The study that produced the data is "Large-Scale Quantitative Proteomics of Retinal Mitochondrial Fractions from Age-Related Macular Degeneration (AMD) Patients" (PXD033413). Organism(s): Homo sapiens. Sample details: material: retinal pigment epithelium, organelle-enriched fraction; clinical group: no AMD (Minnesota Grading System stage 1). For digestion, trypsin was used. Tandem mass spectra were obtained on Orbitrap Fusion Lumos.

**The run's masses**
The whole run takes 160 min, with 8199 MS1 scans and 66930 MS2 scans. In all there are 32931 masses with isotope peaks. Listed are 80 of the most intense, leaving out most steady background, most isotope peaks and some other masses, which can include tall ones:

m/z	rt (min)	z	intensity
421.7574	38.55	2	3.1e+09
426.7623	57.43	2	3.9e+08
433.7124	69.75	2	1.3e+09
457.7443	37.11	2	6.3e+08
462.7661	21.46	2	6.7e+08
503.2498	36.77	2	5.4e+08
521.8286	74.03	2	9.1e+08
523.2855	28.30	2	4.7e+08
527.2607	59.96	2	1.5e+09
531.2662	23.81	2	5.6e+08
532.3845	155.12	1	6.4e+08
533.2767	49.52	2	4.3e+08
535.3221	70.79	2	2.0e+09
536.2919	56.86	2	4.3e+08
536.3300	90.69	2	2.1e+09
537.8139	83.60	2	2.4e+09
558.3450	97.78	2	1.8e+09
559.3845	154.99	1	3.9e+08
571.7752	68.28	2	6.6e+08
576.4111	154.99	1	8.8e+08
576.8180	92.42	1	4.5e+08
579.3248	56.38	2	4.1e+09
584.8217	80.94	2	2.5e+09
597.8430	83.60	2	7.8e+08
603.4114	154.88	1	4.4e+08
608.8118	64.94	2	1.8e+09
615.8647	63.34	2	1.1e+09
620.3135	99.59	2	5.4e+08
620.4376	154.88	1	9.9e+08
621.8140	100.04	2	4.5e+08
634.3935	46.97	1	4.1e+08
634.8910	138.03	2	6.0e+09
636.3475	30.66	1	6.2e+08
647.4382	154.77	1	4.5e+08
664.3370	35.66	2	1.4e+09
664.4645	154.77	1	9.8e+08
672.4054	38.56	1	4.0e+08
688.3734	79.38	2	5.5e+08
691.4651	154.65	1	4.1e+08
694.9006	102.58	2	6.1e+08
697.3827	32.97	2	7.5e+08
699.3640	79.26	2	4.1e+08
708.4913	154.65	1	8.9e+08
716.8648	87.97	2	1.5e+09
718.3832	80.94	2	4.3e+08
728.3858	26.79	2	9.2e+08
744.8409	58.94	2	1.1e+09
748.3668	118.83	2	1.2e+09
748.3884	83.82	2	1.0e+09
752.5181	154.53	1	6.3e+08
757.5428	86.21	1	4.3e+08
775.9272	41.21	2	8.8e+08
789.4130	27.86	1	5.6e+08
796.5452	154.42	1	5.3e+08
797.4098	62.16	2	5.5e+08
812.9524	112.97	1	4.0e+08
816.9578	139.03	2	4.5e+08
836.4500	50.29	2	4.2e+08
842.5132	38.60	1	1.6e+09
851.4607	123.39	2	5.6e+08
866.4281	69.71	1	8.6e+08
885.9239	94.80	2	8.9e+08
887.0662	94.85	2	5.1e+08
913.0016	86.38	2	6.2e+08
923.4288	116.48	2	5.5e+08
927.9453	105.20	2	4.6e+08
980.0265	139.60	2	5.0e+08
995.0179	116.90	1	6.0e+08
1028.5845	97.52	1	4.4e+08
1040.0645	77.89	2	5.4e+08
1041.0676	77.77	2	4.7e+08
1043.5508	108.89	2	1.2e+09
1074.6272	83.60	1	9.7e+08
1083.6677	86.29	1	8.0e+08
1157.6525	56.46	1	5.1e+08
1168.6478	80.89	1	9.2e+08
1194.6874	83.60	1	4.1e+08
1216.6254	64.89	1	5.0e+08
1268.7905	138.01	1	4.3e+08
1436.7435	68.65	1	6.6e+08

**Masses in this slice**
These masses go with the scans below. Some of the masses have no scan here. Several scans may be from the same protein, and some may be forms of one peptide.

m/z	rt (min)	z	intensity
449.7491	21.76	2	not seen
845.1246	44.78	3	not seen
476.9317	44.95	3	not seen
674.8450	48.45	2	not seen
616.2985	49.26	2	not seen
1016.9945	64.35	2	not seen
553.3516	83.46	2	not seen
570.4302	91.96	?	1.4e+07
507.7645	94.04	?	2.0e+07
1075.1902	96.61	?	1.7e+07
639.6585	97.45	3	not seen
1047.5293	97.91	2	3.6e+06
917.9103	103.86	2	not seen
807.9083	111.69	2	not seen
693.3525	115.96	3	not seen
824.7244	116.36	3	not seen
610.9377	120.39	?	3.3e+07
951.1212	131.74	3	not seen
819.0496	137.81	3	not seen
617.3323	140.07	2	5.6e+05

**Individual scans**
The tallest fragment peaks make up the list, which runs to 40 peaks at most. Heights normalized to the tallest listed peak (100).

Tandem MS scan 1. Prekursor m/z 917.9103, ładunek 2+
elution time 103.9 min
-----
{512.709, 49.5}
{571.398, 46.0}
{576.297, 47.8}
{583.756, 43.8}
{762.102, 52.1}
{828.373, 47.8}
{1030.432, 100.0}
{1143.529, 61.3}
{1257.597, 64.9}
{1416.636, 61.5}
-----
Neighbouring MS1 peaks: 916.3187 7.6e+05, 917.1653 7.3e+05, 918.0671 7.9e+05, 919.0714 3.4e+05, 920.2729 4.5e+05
Top candidate: DGVFC[Carbamidomethyl]LLSDDHGASWR
Confidence in the match: 90%
Source protein: Sialidase-1 (NEU1, Q99519)
Peaks accounted for:
-----
{512.709, 49.5} unknown
{571.398, 46.0} unknown
{576.297, 47.8} y5
{583.756, 43.8} unknown
{762.102, 52.1} unknown
{828.373, 47.8} y7
{1030.432, 100.0} y9
{1143.529, 61.3} y10
{1257.597, 64.9} unknown
{1416.636, 61.5} y12
-----

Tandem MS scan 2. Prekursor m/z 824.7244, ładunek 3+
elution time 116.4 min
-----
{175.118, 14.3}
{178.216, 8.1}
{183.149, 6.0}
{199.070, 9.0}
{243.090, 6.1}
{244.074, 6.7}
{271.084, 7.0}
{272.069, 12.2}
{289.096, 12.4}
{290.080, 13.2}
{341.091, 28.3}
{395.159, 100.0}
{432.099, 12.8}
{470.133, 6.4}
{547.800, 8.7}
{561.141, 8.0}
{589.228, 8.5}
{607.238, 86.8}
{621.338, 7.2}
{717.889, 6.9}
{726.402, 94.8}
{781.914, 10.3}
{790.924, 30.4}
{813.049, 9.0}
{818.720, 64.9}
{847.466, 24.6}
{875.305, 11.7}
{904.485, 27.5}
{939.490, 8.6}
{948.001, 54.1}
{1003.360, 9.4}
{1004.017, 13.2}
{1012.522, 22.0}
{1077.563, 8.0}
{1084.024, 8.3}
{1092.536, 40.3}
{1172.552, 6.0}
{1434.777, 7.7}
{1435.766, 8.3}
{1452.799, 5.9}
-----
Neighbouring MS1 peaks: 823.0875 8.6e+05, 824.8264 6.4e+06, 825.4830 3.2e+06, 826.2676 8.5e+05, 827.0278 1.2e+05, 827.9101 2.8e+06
Top candidate: QC[Carbamidomethyl]C[Carbamidomethyl]ESNLEPLFSGYIETLRR
Confidence in the match: 99%
Peaks accounted for:
-----
{175.118, 14.3} y1
{178.216, 8.1} unknown
{183.149, 6.0} unknown
{199.070, 9.0} unknown
{243.090, 6.1} unknown
{244.074, 6.7} unknown
{271.084, 7.0} b2-H2O
{272.069, 12.2} b2-NH3
{289.096, 12.4} b2
{290.080, 13.2} internal C[Carbamidomethyl]E
{341.091, 28.3} unknown
{395.159, 100.0} unknown
{432.099, 12.8} b3-NH3
{470.133, 6.4} unknown
{547.800, 8.7} y9++
{561.141, 8.0} b4-NH3
{589.228, 8.5} unknown
{607.238, 86.8} unknown
{621.338, 7.2} y10++
{717.889, 6.9} y12-NH3++
{726.402, 94.8} y12++
{781.914, 10.3} y13-H2O++
{790.924, 30.4} y13++
{813.049, 9.0} unknown
{818.720, 64.9} precursor-H2O+++
{847.466, 24.6} y14++
{875.305, 11.7} b7-NH3
{904.485, 27.5} y15++
{939.490, 8.6} y16-NH3++
{948.001, 54.1} y16++
{1003.360, 9.4} b8-H2O
{1004.017, 13.2} y17-NH3++
{1012.522, 22.0} y17++
{1077.563, 8.0} y9-NH3
{1084.024, 8.3} y18-NH3++
{1092.536, 40.3} y18++
{1172.552, 6.0} y19++
{1434.777, 7.7} y12-NH3
{1435.766, 8.3} unknown
{1452.799, 5.9} unknown
-----

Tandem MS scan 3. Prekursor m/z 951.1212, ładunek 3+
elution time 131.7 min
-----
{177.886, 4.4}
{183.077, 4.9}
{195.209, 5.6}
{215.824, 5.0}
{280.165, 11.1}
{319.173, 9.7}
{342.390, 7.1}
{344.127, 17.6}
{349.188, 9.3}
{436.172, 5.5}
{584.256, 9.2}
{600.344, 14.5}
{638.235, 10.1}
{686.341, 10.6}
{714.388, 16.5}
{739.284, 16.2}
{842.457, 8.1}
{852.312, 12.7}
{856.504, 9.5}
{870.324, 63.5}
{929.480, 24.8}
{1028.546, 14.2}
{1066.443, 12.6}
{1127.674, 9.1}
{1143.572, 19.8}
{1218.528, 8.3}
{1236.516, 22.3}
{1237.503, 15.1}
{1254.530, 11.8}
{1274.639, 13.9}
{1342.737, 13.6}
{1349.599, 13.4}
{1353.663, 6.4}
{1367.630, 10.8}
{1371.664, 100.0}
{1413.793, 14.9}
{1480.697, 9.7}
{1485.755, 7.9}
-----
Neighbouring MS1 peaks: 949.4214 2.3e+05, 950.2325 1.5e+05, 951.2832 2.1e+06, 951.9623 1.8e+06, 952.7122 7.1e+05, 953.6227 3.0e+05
Top candidate: C[Carbamidomethyl]Q[Ammonia-loss]THQTMPVTSILPMDVSQNPLASGR
Confidence in the match: 35%
Other contenders: C[Carbamidomethyl]QTHQ[Ammonia-loss]TMPVTSILPMDVSQNPLASGR (35%); none of these (30%)
The site of the modification is ambiguous.
Source protein: Visual pigment-like receptor peropsin (RRH, O14718), if the peptide is right
Peaks accounted for (top candidate):
-----
{177.886, 4.4} unknown
{183.077, 4.9} unknown
{195.209, 5.6} unknown
{215.824, 5.0} unknown
{280.165, 11.1} unknown
{319.173, 9.7} y3
{342.390, 7.1} unknown
{344.127, 17.6} internal PMD
{349.188, 9.3} y7-NH3++
{436.172, 5.5} unknown
{584.256, 9.2} b10++
{600.344, 14.5} y6
{638.235, 10.1} b5
{686.341, 10.6} y13++
{714.388, 16.5} y7
{739.284, 16.2} b6
{842.457, 8.1} y8
{852.312, 12.7} b7-H2O
{856.504, 9.5} unknown
{870.324, 63.5} b7
{929.480, 24.8} y9
{1028.546, 14.2} y10
{1066.443, 12.6} b9
{1127.674, 9.1} unknown
{1143.572, 19.8} y11
{1218.528, 8.3} unknown
{1236.516, 22.3} b11-H2O
{1237.503, 15.1} b11-NH3
{1254.530, 11.8} b11
{1274.639, 13.9} y12
{1342.737, 13.6} unknown
{1349.599, 13.4} b12-H2O
{1353.663, 6.4} y13-H2O
{1367.630, 10.8} b12
{1371.664, 100.0} y13
{1413.793, 14.9} unknown
{1480.697, 9.7} b13
{1485.755, 7.9} unknown
-----

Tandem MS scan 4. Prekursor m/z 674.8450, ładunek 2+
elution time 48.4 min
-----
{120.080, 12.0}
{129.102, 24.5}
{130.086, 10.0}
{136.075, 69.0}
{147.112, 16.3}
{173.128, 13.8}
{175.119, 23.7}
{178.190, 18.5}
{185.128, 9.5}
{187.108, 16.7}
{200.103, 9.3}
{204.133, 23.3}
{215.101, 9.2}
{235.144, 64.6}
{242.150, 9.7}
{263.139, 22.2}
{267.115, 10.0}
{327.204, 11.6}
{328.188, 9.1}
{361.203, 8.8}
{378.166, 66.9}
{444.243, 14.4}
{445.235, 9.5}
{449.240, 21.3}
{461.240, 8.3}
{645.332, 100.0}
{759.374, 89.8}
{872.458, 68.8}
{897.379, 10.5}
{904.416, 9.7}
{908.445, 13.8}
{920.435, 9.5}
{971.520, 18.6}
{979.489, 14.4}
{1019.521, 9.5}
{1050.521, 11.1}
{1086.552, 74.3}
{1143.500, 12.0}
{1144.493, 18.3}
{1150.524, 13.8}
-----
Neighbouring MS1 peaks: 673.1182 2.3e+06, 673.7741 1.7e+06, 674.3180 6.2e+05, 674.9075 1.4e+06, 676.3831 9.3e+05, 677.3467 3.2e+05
Top candidate: YVDVLNPSGTQR
Confidence in the match: 99%
Source protein: Protein transport protein Sec16A (SEC16A, O15027)
Peaks accounted for:
-----
{120.080, 12.0} unknown
{129.102, 24.5} unknown
{130.086, 10.0} unknown
{136.075, 69.0} immonium Y
{147.112, 16.3} unknown
{173.128, 13.8} unknown
{175.119, 23.7} y1
{178.190, 18.5} unknown
{185.128, 9.5} unknown
{187.108, 16.7} internal VD-CO
{200.103, 9.3} unknown
{204.133, 23.3} unknown
{215.101, 9.2} internal VD
{235.144, 64.6} a2
{242.150, 9.7} unknown
{263.139, 22.2} b2
{267.115, 10.0} unknown
{327.204, 11.6} internal VLN
{328.188, 9.1} internal DVL
{361.203, 8.8} unknown
{378.166, 66.9} b3
{444.243, 14.4} unknown
{445.235, 9.5} unknown
{449.240, 21.3} unknown
{461.240, 8.3} unknown
{645.332, 100.0} y6
{759.374, 89.8} y7
{872.458, 68.8} y8
{897.379, 10.5} unknown
{904.416, 9.7} unknown
{908.445, 13.8} unknown
{920.435, 9.5} unknown
{971.520, 18.6} y9
{979.489, 14.4} unknown
{1019.521, 9.5} unknown
{1050.521, 11.1} unknown
{1086.552, 74.3} y10
{1143.500, 12.0} unknown
{1144.493, 18.3} unknown
{1150.524, 13.8} unknown
-----

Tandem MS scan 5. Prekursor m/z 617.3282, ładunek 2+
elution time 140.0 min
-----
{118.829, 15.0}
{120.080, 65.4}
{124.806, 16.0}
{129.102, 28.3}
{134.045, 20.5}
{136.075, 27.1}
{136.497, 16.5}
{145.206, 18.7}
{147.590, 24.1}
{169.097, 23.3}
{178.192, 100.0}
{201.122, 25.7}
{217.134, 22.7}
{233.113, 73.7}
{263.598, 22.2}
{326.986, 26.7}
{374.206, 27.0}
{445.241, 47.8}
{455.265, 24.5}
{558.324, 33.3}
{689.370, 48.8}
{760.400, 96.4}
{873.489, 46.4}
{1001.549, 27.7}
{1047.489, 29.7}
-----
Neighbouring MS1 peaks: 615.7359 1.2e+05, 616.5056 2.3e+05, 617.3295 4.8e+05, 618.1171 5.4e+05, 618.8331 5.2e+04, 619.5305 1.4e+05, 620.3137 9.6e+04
Top candidate: APFPLYALQVD
Confidence in the match: 99%
Source protein: Guanine nucleotide-exchange factor SEC12 (PREB, Q9HCU5)
Peaks accounted for:
-----
{118.829, 15.0} unknown
{120.080, 65.4} immonium F
{124.806, 16.0} unknown
{129.102, 28.3} unknown
{134.045, 20.5} y1
{136.075, 27.1} immonium Y
{136.497, 16.5} unknown
{145.206, 18.7} unknown
{147.590, 24.1} unknown
{169.097, 23.3} b2
{178.192, 100.0} unknown
{201.122, 25.7} unknown
{217.134, 22.7} unknown
{233.113, 73.7} y2
{263.598, 22.2} unknown
{326.986, 26.7} unknown
{374.206, 27.0} internal PLY
{445.241, 47.8} unknown
{455.265, 24.5} internal PFPL
{558.324, 33.3} unknown
{689.370, 48.8} b6
{760.400, 96.4} b7
{873.489, 46.4} b8
{1001.549, 27.7} b9
{1047.489, 29.7} unknown
-----

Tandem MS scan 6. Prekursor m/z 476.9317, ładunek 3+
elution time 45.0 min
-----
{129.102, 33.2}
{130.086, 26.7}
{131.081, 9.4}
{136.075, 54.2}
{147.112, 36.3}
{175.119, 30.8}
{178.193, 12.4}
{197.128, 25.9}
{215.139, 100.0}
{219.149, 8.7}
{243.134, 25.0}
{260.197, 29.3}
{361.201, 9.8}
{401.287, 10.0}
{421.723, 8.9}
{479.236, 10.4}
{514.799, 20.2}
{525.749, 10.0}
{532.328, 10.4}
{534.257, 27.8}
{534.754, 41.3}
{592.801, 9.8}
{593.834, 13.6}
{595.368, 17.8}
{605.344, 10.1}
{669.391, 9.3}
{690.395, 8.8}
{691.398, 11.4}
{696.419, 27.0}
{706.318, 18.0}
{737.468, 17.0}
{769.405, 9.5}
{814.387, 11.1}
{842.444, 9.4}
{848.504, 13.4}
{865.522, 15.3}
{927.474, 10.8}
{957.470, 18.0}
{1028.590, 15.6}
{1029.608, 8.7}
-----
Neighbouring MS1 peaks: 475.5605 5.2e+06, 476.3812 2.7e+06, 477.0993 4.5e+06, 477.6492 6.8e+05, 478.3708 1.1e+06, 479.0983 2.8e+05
Top candidate: LESAYQNHLILK
Confidence in the match: 99%
Source protein: Anoctamin-10 (ANO10, Q9NW15)
Peaks accounted for:
-----
{129.102, 33.2} y1-H2O
{130.086, 26.7} y1-NH3
{131.081, 9.4} unknown
{136.075, 54.2} immonium Y
{147.112, 36.3} y1
{175.119, 30.8} unknown
{178.193, 12.4} unknown
{197.128, 25.9} unknown
{215.139, 100.0} a2
{219.149, 8.7} unknown
{243.134, 25.0} b2
{260.197, 29.3} y2
{361.201, 9.8} unknown
{401.287, 10.0} unknown
{421.723, 8.9} unknown
{479.236, 10.4} unknown
{514.799, 20.2} y8++
{525.749, 10.0} unknown
{532.328, 10.4} unknown
{534.257, 27.8} unknown
{534.754, 41.3} unknown
{592.801, 9.8} unknown
{593.834, 13.6} y10++
{595.368, 17.8} unknown
{605.344, 10.1} unknown
{669.391, 9.3} unknown
{690.395, 8.8} unknown
{691.398, 11.4} unknown
{696.419, 27.0} unknown
{706.318, 18.0} unknown
{737.468, 17.0} y6
{769.405, 9.5} unknown
{814.387, 11.1} unknown
{842.444, 9.4} unknown
{848.504, 13.4} y7-NH3
{865.522, 15.3} y7
{927.474, 10.8} unknown
{957.470, 18.0} unknown
{1028.590, 15.6} y8
{1029.608, 8.7} unknown
-----

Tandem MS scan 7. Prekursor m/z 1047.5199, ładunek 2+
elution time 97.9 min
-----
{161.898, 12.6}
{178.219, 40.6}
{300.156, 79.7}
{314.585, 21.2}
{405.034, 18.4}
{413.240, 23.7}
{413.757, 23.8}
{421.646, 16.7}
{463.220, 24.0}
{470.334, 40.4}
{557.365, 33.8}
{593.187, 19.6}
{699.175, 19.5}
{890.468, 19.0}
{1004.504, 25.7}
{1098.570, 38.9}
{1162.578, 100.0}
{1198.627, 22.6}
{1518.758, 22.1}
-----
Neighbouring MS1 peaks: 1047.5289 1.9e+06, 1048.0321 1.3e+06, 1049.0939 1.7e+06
Top candidate: AIDIYEQVGTNAM[Oxidation]DSPLLK
Confidence in the match: 90%
Source protein: Alpha-soluble NSF attachment protein (NAPA, P54920)
Peaks accounted for:
-----
{161.898, 12.6} unknown
{178.219, 40.6} unknown
{300.156, 79.7} b3
{314.585, 21.2} unknown
{405.034, 18.4} unknown
{413.240, 23.7} b4
{413.757, 23.8} unknown
{421.646, 16.7} unknown
{463.220, 24.0} unknown
{470.334, 40.4} y4
{557.365, 33.8} y5
{593.187, 19.6} unknown
{699.175, 19.5} unknown
{890.468, 19.0} y8
{1004.504, 25.7} y9
{1098.570, 38.9} unknown
{1162.578, 100.0} y11
{1198.627, 22.6} unknown
{1518.758, 22.1} y14
-----

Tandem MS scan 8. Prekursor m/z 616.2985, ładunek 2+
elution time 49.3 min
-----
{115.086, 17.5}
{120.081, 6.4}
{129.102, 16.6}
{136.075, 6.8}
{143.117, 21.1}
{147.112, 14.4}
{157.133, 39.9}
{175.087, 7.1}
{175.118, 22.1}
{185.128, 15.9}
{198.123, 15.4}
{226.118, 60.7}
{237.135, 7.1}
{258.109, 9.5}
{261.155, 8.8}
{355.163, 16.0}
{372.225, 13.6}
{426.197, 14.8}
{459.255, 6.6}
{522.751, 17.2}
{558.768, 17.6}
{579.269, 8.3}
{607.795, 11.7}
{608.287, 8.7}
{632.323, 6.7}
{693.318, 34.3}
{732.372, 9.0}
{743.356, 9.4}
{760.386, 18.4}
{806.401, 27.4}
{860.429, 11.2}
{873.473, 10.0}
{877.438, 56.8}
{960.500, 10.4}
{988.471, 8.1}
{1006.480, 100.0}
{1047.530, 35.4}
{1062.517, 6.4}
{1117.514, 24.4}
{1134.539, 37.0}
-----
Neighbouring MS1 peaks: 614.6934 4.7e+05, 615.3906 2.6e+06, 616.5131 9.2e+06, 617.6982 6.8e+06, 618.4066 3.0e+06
Top candidate: PQEAINC[Carbamidomethyl]LMR
Confidence in the match: 99%
Source protein: Alpha-soluble NSF attachment protein (NAPA, P54920)
Peaks accounted for:
-----
{115.086, 17.5} unknown
{120.081, 6.4} unknown
{129.102, 16.6} unknown
{136.075, 6.8} unknown
{143.117, 21.1} unknown
{147.112, 14.4} unknown
{157.133, 39.9} internal AI-CO
{175.087, 7.1} unknown
{175.118, 22.1} y1
{185.128, 15.9} internal AI
{198.123, 15.4} a2
{226.118, 60.7} b2
{237.135, 7.1} unknown
{258.109, 9.5} internal QE
{261.155, 8.8} unknown
{355.163, 16.0} b3
{372.225, 13.6} unknown
{426.197, 14.8} b4
{459.255, 6.6} unknown
{522.751, 17.2} unknown
{558.768, 17.6} y9-H2O++
{579.269, 8.3} y4
{607.795, 11.7} unknown
{608.287, 8.7} unknown
{632.323, 6.7} unknown
{693.318, 34.3} y5
{732.372, 9.0} unknown
{743.356, 9.4} unknown
{760.386, 18.4} unknown
{806.401, 27.4} y6
{860.429, 11.2} unknown
{873.473, 10.0} unknown
{877.438, 56.8} y7
{960.500, 10.4} unknown
{988.471, 8.1} y8-H2O
{1006.480, 100.0} y8
{1047.530, 35.4} unknown
{1062.517, 6.4} unknown
{1117.514, 24.4} y9-NH3
{1134.539, 37.0} y9
-----

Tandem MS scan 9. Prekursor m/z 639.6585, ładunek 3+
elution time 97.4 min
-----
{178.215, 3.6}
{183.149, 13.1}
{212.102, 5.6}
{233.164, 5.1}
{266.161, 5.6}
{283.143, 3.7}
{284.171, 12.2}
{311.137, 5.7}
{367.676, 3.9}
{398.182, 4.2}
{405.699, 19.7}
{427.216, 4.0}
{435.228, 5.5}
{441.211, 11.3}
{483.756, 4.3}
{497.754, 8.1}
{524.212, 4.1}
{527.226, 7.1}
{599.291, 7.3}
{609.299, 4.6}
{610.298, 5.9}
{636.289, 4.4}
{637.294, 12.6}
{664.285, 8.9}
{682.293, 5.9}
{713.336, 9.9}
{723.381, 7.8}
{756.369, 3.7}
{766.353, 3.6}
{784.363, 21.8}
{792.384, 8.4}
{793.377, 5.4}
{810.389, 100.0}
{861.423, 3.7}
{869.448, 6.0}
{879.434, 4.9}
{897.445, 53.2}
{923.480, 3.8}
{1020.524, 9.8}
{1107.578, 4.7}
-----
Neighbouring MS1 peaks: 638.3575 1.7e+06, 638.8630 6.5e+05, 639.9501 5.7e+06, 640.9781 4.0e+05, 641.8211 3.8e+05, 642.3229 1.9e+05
Top candidate: unknown

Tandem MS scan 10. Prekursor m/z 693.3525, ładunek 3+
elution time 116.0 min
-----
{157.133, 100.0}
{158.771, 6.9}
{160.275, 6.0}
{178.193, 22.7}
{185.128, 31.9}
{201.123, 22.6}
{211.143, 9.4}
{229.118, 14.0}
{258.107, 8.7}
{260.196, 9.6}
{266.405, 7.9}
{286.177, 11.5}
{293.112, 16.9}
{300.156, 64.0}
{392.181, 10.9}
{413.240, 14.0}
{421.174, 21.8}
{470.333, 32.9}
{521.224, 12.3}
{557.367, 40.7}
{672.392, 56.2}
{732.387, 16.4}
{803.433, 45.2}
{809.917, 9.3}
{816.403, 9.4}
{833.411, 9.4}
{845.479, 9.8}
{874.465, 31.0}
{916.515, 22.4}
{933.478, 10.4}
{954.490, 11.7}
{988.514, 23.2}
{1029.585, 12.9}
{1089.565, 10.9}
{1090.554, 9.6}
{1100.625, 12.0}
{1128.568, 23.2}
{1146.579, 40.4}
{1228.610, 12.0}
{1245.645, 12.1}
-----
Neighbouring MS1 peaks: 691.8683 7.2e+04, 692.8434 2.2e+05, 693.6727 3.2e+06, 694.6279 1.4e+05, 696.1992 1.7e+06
Compared with scan 7, this peptide measures about 15.99 Da lighter. Recurring here: that scan's b3, b4, y4 and y5. Shifted by that mass: scan 7's y8 to 874.465, y9 to 988.514, y11 to 1146.579.
Top candidate: AIDIYEQVGTNAMDSPLLK
Confidence in the match: 99%
Source protein: Alpha-soluble NSF attachment protein (NAPA, P54920)
Peaks accounted for:
-----
{157.133, 100.0} a2
{158.771, 6.9} unknown
{160.275, 6.0} unknown
{178.193, 22.7} unknown
{185.128, 31.9} b2
{201.123, 22.6} internal ID-CO
{211.143, 9.4} internal PL
{229.118, 14.0} internal ID
{258.107, 8.7} internal EQ
{260.196, 9.6} y2
{266.405, 7.9} unknown
{286.177, 11.5} unknown
{293.112, 16.9} internal YE
{300.156, 64.0} b3
{392.181, 10.9} internal DIY
{413.240, 14.0} b4
{421.174, 21.8} internal YEQ
{470.333, 32.9} y4
{521.224, 12.3} internal DIYE
{557.367, 40.7} y5
{672.392, 56.2} y6
{732.387, 16.4} unknown
{803.433, 45.2} y7
{809.917, 9.3} unknown
{816.403, 9.4} unknown
{833.411, 9.4} b7
{845.479, 9.8} unknown
{874.465, 31.0} y8
{916.515, 22.4} unknown
{933.478, 10.4} unknown
{954.490, 11.7} unknown
{988.514, 23.2} y9
{1029.585, 12.9} unknown
{1089.565, 10.9} y10
{1090.554, 9.6} b10
{1100.625, 12.0} unknown
{1128.568, 23.2} y11-H2O
{1146.579, 40.4} y11
{1228.610, 12.0} y12-NH3
{1245.645, 12.1} y12
-----
Probable second peptide in the scan: TALALAIAQELGSK (2+), giving b3 286.177, y7 732.387, y9 916.515, y11 1100.625

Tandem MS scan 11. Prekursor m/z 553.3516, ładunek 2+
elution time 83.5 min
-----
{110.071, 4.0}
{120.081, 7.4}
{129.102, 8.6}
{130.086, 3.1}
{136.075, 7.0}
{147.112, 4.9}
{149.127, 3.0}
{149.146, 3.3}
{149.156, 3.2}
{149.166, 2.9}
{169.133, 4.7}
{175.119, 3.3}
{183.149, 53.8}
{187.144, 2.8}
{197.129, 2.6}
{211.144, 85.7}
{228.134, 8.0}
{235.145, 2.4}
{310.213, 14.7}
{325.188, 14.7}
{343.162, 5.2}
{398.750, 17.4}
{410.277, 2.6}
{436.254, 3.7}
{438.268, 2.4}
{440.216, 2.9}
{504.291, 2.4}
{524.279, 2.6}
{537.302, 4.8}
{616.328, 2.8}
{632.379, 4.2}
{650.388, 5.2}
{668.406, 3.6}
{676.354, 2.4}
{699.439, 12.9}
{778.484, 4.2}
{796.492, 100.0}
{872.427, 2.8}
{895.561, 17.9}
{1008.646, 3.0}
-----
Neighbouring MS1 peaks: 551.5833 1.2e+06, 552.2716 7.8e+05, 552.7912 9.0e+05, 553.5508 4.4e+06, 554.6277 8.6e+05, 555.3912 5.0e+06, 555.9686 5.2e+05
Top candidate: PLVPPQLTIK
Confidence in the match: 99%
Source protein: NADH-ubiquinone oxidoreductase 75 kDa subunit, mitochondrial (NDUFS1, P28331)
Peaks accounted for:
-----
{110.071, 4.0} unknown
{120.081, 7.4} unknown
{129.102, 8.6} y1-H2O
{130.086, 3.1} y1-NH3
{136.075, 7.0} unknown
{147.112, 4.9} y1
{149.127, 3.0} unknown
{149.146, 3.3} unknown
{149.156, 3.2} unknown
{149.166, 2.9} unknown
{169.133, 4.7} internal VP-CO
{175.119, 3.3} unknown
{183.149, 53.8} a2
{187.144, 2.8} unknown
{197.129, 2.6} internal VP
{211.144, 85.7} b2
{228.134, 8.0} unknown
{235.145, 2.4} unknown
{310.213, 14.7} b3
{325.188, 14.7} unknown
{343.162, 5.2} unknown
{398.750, 17.4} y7++
{410.277, 2.6} unknown
{436.254, 3.7} internal PPQL
{438.268, 2.4} unknown
{440.216, 2.9} unknown
{504.291, 2.4} unknown
{524.279, 2.6} unknown
{537.302, 4.8} internal PPQLT
{616.328, 2.8} unknown
{632.379, 4.2} b6
{650.388, 5.2} internal PPQLTI
{668.406, 3.6} unknown
{676.354, 2.4} unknown
{699.439, 12.9} y6
{778.484, 4.2} y7-H2O
{796.492, 100.0} y7
{872.427, 2.8} unknown
{895.561, 17.9} y8
{1008.646, 3.0} y9
-----

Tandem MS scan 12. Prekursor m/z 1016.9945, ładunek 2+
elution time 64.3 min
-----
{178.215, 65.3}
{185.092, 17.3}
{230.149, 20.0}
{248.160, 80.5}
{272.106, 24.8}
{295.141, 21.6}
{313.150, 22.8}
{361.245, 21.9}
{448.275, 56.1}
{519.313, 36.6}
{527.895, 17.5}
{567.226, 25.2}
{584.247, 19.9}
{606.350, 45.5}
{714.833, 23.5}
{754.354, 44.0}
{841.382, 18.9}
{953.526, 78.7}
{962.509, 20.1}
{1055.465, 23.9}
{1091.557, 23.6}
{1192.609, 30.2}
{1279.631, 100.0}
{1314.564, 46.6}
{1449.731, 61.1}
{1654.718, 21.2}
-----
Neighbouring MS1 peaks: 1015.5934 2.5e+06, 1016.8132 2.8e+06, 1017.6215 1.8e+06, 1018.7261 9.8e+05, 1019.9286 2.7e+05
Top candidate: C[Pyro-carbamidomethyl]KPSQGLSTEENLSASITK
Confidence in the match: 75%
Other contenders: none of these (25%)
Source protein: Transmembrane anterior posterior transformation protein 1 homolog (TAPT1, Q6NXT6), if the peptide is right
Peaks accounted for:
-----
{178.215, 65.3} unknown
{185.092, 17.3} internal PS
{230.149, 20.0} y2-H2O
{248.160, 80.5} y2
{272.106, 24.8} b2
{295.141, 21.6} internal PSQ-H2O
{313.150, 22.8} internal PSQ
{361.245, 21.9} y3
{448.275, 56.1} y4
{519.313, 36.6} y5
{527.895, 17.5} unknown
{567.226, 25.2} b5-NH3
{584.247, 19.9} b5
{606.350, 45.5} y6
{714.833, 23.5} unknown
{754.354, 44.0} b7
{841.382, 18.9} b8
{953.526, 78.7} unknown
{962.509, 20.1} y9
{1055.465, 23.9} unknown
{1091.557, 23.6} y10
{1192.609, 30.2} y11
{1279.631, 100.0} y12
{1314.564, 46.6} b12
{1449.731, 61.1} y14
{1654.718, 21.2} b16-H2O
-----

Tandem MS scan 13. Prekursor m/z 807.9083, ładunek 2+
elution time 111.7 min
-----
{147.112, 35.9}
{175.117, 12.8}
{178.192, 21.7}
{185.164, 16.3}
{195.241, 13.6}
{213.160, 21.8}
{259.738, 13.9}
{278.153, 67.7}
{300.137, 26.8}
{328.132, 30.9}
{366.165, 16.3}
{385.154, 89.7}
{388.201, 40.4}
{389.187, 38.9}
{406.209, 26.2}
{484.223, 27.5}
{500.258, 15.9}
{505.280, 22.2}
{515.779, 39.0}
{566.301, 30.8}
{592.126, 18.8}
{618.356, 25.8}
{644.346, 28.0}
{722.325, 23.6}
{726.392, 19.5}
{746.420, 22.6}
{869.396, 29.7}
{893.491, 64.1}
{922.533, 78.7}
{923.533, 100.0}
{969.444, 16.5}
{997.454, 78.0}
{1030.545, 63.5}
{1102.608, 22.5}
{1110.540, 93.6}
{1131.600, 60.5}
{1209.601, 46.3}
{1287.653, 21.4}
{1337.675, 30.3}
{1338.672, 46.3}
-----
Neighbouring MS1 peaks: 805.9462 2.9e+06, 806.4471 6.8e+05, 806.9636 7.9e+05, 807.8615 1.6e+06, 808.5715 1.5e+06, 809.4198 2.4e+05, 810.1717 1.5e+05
Top candidate: C[Pyro-carbamidomethyl]AIGVTHFQLVQMK
Confidence in the match: 70%
Other contenders: none of these (30%)
Source protein: Golgi apparatus protein 1 (GLG1, Q92896), if the peptide is right
Peaks accounted for:
-----
{147.112, 35.9} y1
{175.117, 12.8} unknown
{178.192, 21.7} unknown
{185.164, 16.3} internal LV-CO
{195.241, 13.6} unknown
{213.160, 21.8} internal LV
{259.738, 13.9} unknown
{278.153, 67.7} y2
{300.137, 26.8} a3
{328.132, 30.9} b3
{366.165, 16.3} unknown
{385.154, 89.7} b4
{388.201, 40.4} y3-H2O
{389.187, 38.9} y3-NH3
{406.209, 26.2} y3
{484.223, 27.5} b5
{500.258, 15.9} unknown
{505.280, 22.2} y4
{515.779, 39.0} y8++
{566.301, 30.8} y9++
{592.126, 18.8} unknown
{618.356, 25.8} y5
{644.346, 28.0} y11++
{722.325, 23.6} b7
{726.392, 19.5} unknown
{746.420, 22.6} y6
{869.396, 29.7} b8
{893.491, 64.1} y7
{922.533, 78.7} unknown
{923.533, 100.0} unknown
{969.444, 16.5} unknown
{997.454, 78.0} b9
{1030.545, 63.5} y8
{1102.608, 22.5} unknown
{1110.540, 93.6} b10
{1131.600, 60.5} y9
{1209.601, 46.3} b11
{1287.653, 21.4} unknown
{1337.675, 30.3} b12
{1338.672, 46.3} b12 13C
-----

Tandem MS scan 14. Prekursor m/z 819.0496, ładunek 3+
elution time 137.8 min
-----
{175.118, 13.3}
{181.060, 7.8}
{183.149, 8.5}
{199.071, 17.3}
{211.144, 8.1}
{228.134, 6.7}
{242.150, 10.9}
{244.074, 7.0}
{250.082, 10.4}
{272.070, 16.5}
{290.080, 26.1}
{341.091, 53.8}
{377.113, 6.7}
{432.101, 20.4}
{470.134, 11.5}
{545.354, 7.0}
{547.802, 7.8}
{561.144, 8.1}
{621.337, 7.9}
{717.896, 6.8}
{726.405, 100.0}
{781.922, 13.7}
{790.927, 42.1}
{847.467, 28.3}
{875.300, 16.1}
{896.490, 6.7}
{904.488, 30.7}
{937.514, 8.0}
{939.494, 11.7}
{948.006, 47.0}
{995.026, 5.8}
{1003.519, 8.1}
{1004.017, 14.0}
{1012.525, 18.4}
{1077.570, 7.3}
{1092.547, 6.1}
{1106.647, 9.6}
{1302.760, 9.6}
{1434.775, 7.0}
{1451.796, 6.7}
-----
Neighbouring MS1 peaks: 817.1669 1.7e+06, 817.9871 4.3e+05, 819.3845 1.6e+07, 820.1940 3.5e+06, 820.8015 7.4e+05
Against scan 2, this peptide measures about 17.02 Da lighter. Shared peaks include that scan's y10++, y12++, y13++, y14++, y15++, y16++, y17++ and y18++. Shifted by that mass: scan 2's b2 to 272.070.
Top candidate: [Gln->pyro-Glu]-QC[Carbamidomethyl]C[Carbamidomethyl]ESNLEPLFSGYIETLRR
Confidence in the match: 99%
Peaks accounted for:
-----
{175.118, 13.3} y1
{181.060, 7.8} unknown
{183.149, 8.5} internal PL-CO
{199.071, 17.3} unknown
{211.144, 8.1} internal PL
{228.134, 6.7} internal NL
{242.150, 10.9} unknown
{244.074, 7.0} a2
{250.082, 10.4} unknown
{272.070, 16.5} b2
{290.080, 26.1} internal C[Carbamidomethyl]E
{341.091, 53.8} unknown
{377.113, 6.7} internal C[Carbamidomethyl]ES
{432.101, 20.4} b3
{470.134, 11.5} unknown
{545.354, 7.0} y4
{547.802, 7.8} y9++
{561.144, 8.1} b4
{621.337, 7.9} y10++
{717.896, 6.8} y12-NH3++
{726.405, 100.0} y12++
{781.922, 13.7} y13-H2O++
{790.927, 42.1} y13++
{847.467, 28.3} y14++
{875.300, 16.1} b7
{896.490, 6.7} unknown
{904.488, 30.7} y15++
{937.514, 8.0} unknown
{939.494, 11.7} y16-NH3++
{948.006, 47.0} y16++
{995.026, 5.8} unknown
{1003.519, 8.1} y17-H2O++
{1004.017, 14.0} y17-NH3++
{1012.525, 18.4} y17++
{1077.570, 7.3} y9-NH3
{1092.547, 6.1} y18++
{1106.647, 9.6} unknown
{1302.760, 9.6} unknown
{1434.775, 7.0} y12-NH3
{1451.796, 6.7} y12
-----

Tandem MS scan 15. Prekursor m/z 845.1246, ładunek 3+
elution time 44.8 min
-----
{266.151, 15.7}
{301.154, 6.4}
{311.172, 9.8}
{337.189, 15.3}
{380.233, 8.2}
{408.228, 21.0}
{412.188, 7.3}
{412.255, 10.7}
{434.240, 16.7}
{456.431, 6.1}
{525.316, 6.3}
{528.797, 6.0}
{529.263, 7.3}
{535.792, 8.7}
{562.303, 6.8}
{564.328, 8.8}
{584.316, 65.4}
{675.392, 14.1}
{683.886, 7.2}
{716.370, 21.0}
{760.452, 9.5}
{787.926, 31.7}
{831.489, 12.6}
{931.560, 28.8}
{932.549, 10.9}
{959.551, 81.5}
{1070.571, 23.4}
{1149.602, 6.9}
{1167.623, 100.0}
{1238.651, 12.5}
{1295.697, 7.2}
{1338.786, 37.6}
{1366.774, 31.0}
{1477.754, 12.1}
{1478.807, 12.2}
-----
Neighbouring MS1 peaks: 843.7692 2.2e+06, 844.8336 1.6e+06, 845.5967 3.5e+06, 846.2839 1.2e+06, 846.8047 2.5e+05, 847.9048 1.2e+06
Top candidate: AAPRPAPVAQPPAAAPPSAVGSSAAAPR
Confidence in the match: 90%
Source protein: Coiled-coil-helix-coiled-coil-helix domain-containing protein 2 (CHCHD2, Q9Y6H1) (or a close relative)
Peaks accounted for:
-----
{266.151, 15.7} internal PAP
{301.154, 6.4} internal SAAA
{311.172, 9.8} internal PAAA
{337.189, 15.3} internal PPAA
{380.233, 8.2} unknown
{408.228, 21.0} y9++
{412.188, 7.3} unknown
{412.255, 10.7} unknown
{434.240, 16.7} unknown
{456.431, 6.1} unknown
{525.316, 6.3} unknown
{528.797, 6.0} b11++
{529.263, 7.3} unknown
{535.792, 8.7} y12++
{562.303, 6.8} unknown
{564.328, 8.8} b6
{584.316, 65.4} y13++
{675.392, 14.1} unknown
{683.886, 7.2} b15++
{716.370, 21.0} y8
{760.452, 9.5} b8
{787.926, 31.7} y18++
{831.489, 12.6} b9
{931.560, 28.8} a10
{932.549, 10.9} unknown
{959.551, 81.5} b10
{1070.571, 23.4} y12
{1149.602, 6.9} y13-H2O
{1167.623, 100.0} y13
{1238.651, 12.5} y14
{1295.697, 7.2} unknown
{1338.786, 37.6} unknown
{1366.774, 31.0} b15
{1477.754, 12.1} y17
{1478.807, 12.2} unknown
-----

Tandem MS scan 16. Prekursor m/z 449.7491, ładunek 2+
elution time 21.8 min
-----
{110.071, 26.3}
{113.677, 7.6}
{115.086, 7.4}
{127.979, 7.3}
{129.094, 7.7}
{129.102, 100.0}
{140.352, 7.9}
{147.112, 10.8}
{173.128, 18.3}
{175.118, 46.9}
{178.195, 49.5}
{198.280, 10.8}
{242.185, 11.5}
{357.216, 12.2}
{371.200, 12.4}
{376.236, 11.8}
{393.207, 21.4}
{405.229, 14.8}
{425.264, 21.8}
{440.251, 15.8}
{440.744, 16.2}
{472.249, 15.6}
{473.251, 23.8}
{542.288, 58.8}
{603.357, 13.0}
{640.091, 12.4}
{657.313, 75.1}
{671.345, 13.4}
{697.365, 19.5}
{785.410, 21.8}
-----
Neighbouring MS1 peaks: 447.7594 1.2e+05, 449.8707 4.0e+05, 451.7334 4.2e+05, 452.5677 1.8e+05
Top candidate: LKDHMVR
Confidence in the match: 99%
Source protein: Protein unc-13 homolog B (UNC13B, O14795) (or a close relative)
Peaks accounted for:
-----
{110.071, 26.3} immonium H
{113.677, 7.6} unknown
{115.086, 7.4} unknown
{127.979, 7.3} unknown
{129.094, 7.7} unknown
{129.102, 100.0} unknown
{140.352, 7.9} unknown
{147.112, 10.8} unknown
{173.128, 18.3} unknown
{175.118, 46.9} y1
{178.195, 49.5} unknown
{198.280, 10.8} unknown
{242.185, 11.5} b2
{357.216, 12.2} b3
{371.200, 12.4} unknown
{376.236, 11.8} unknown
{393.207, 21.4} y6++
{405.229, 14.8} y3
{425.264, 21.8} unknown
{440.251, 15.8} unknown
{440.744, 16.2} precursor-H2O++
{472.249, 15.6} unknown
{473.251, 23.8} unknown
{542.288, 58.8} y4
{603.357, 13.0} unknown
{640.091, 12.4} unknown
{657.313, 75.1} y5
{671.345, 13.4} unknown
{697.365, 19.5} unknown
{785.410, 21.8} y6
-----

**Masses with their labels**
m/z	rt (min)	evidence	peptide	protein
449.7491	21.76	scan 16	LKDHMVR	UNC13B (or a close relative)
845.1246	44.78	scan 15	AAPRPAPVAQPPAAAPPSAVGSSAAAPR	CHCHD2 (or a close relative)
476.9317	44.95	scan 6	LESAYQNHLILK	ANO10
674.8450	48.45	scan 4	YVDVLNPSGTQR	SEC16A
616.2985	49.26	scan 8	PQEAINC[Carbamidomethyl]LMR	NAPA
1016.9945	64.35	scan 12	C[Pyro-carbamidomethyl]KPSQGLSTEENLSASITK (uncertain)	TAPT1, if the peptide is right
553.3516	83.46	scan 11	PLVPPQLTIK	NDUFS1
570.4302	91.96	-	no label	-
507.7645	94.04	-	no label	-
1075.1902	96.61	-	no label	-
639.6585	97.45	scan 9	no label	-
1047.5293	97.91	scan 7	AIDIYEQVGTNAM[Oxidation]DSPLLK	NAPA
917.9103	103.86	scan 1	DGVFC[Carbamidomethyl]LLSDDHGASWR	NEU1
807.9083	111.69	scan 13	C[Pyro-carbamidomethyl]AIGVTHFQLVQMK (uncertain)	GLG1, if the peptide is right
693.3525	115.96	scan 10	AIDIYEQVGTNAMDSPLLK	NAPA
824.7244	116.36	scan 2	QC[Carbamidomethyl]C[Carbamidomethyl]ESNLEPLFSGYIETLRR	-
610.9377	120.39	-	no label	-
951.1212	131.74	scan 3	C[Carbamidomethyl]Q[Ammonia-loss]THQTMPVTSILPMDVSQNPLASGR (only a guess)	RRH, if the peptide is right
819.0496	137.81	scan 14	[Gln->pyro-Glu]-QC[Carbamidomethyl]C[Carbamidomethyl]ESNLEPLFSGYIETLRR	-
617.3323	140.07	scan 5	APFPLYALQVD	PREB

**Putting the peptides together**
- Scans 7, 8 and 10: 2 peptides of Alpha-soluble NSF attachment protein (NAPA, P54920). These scans cover residues 97-106 and 181-199 of its 295 residues.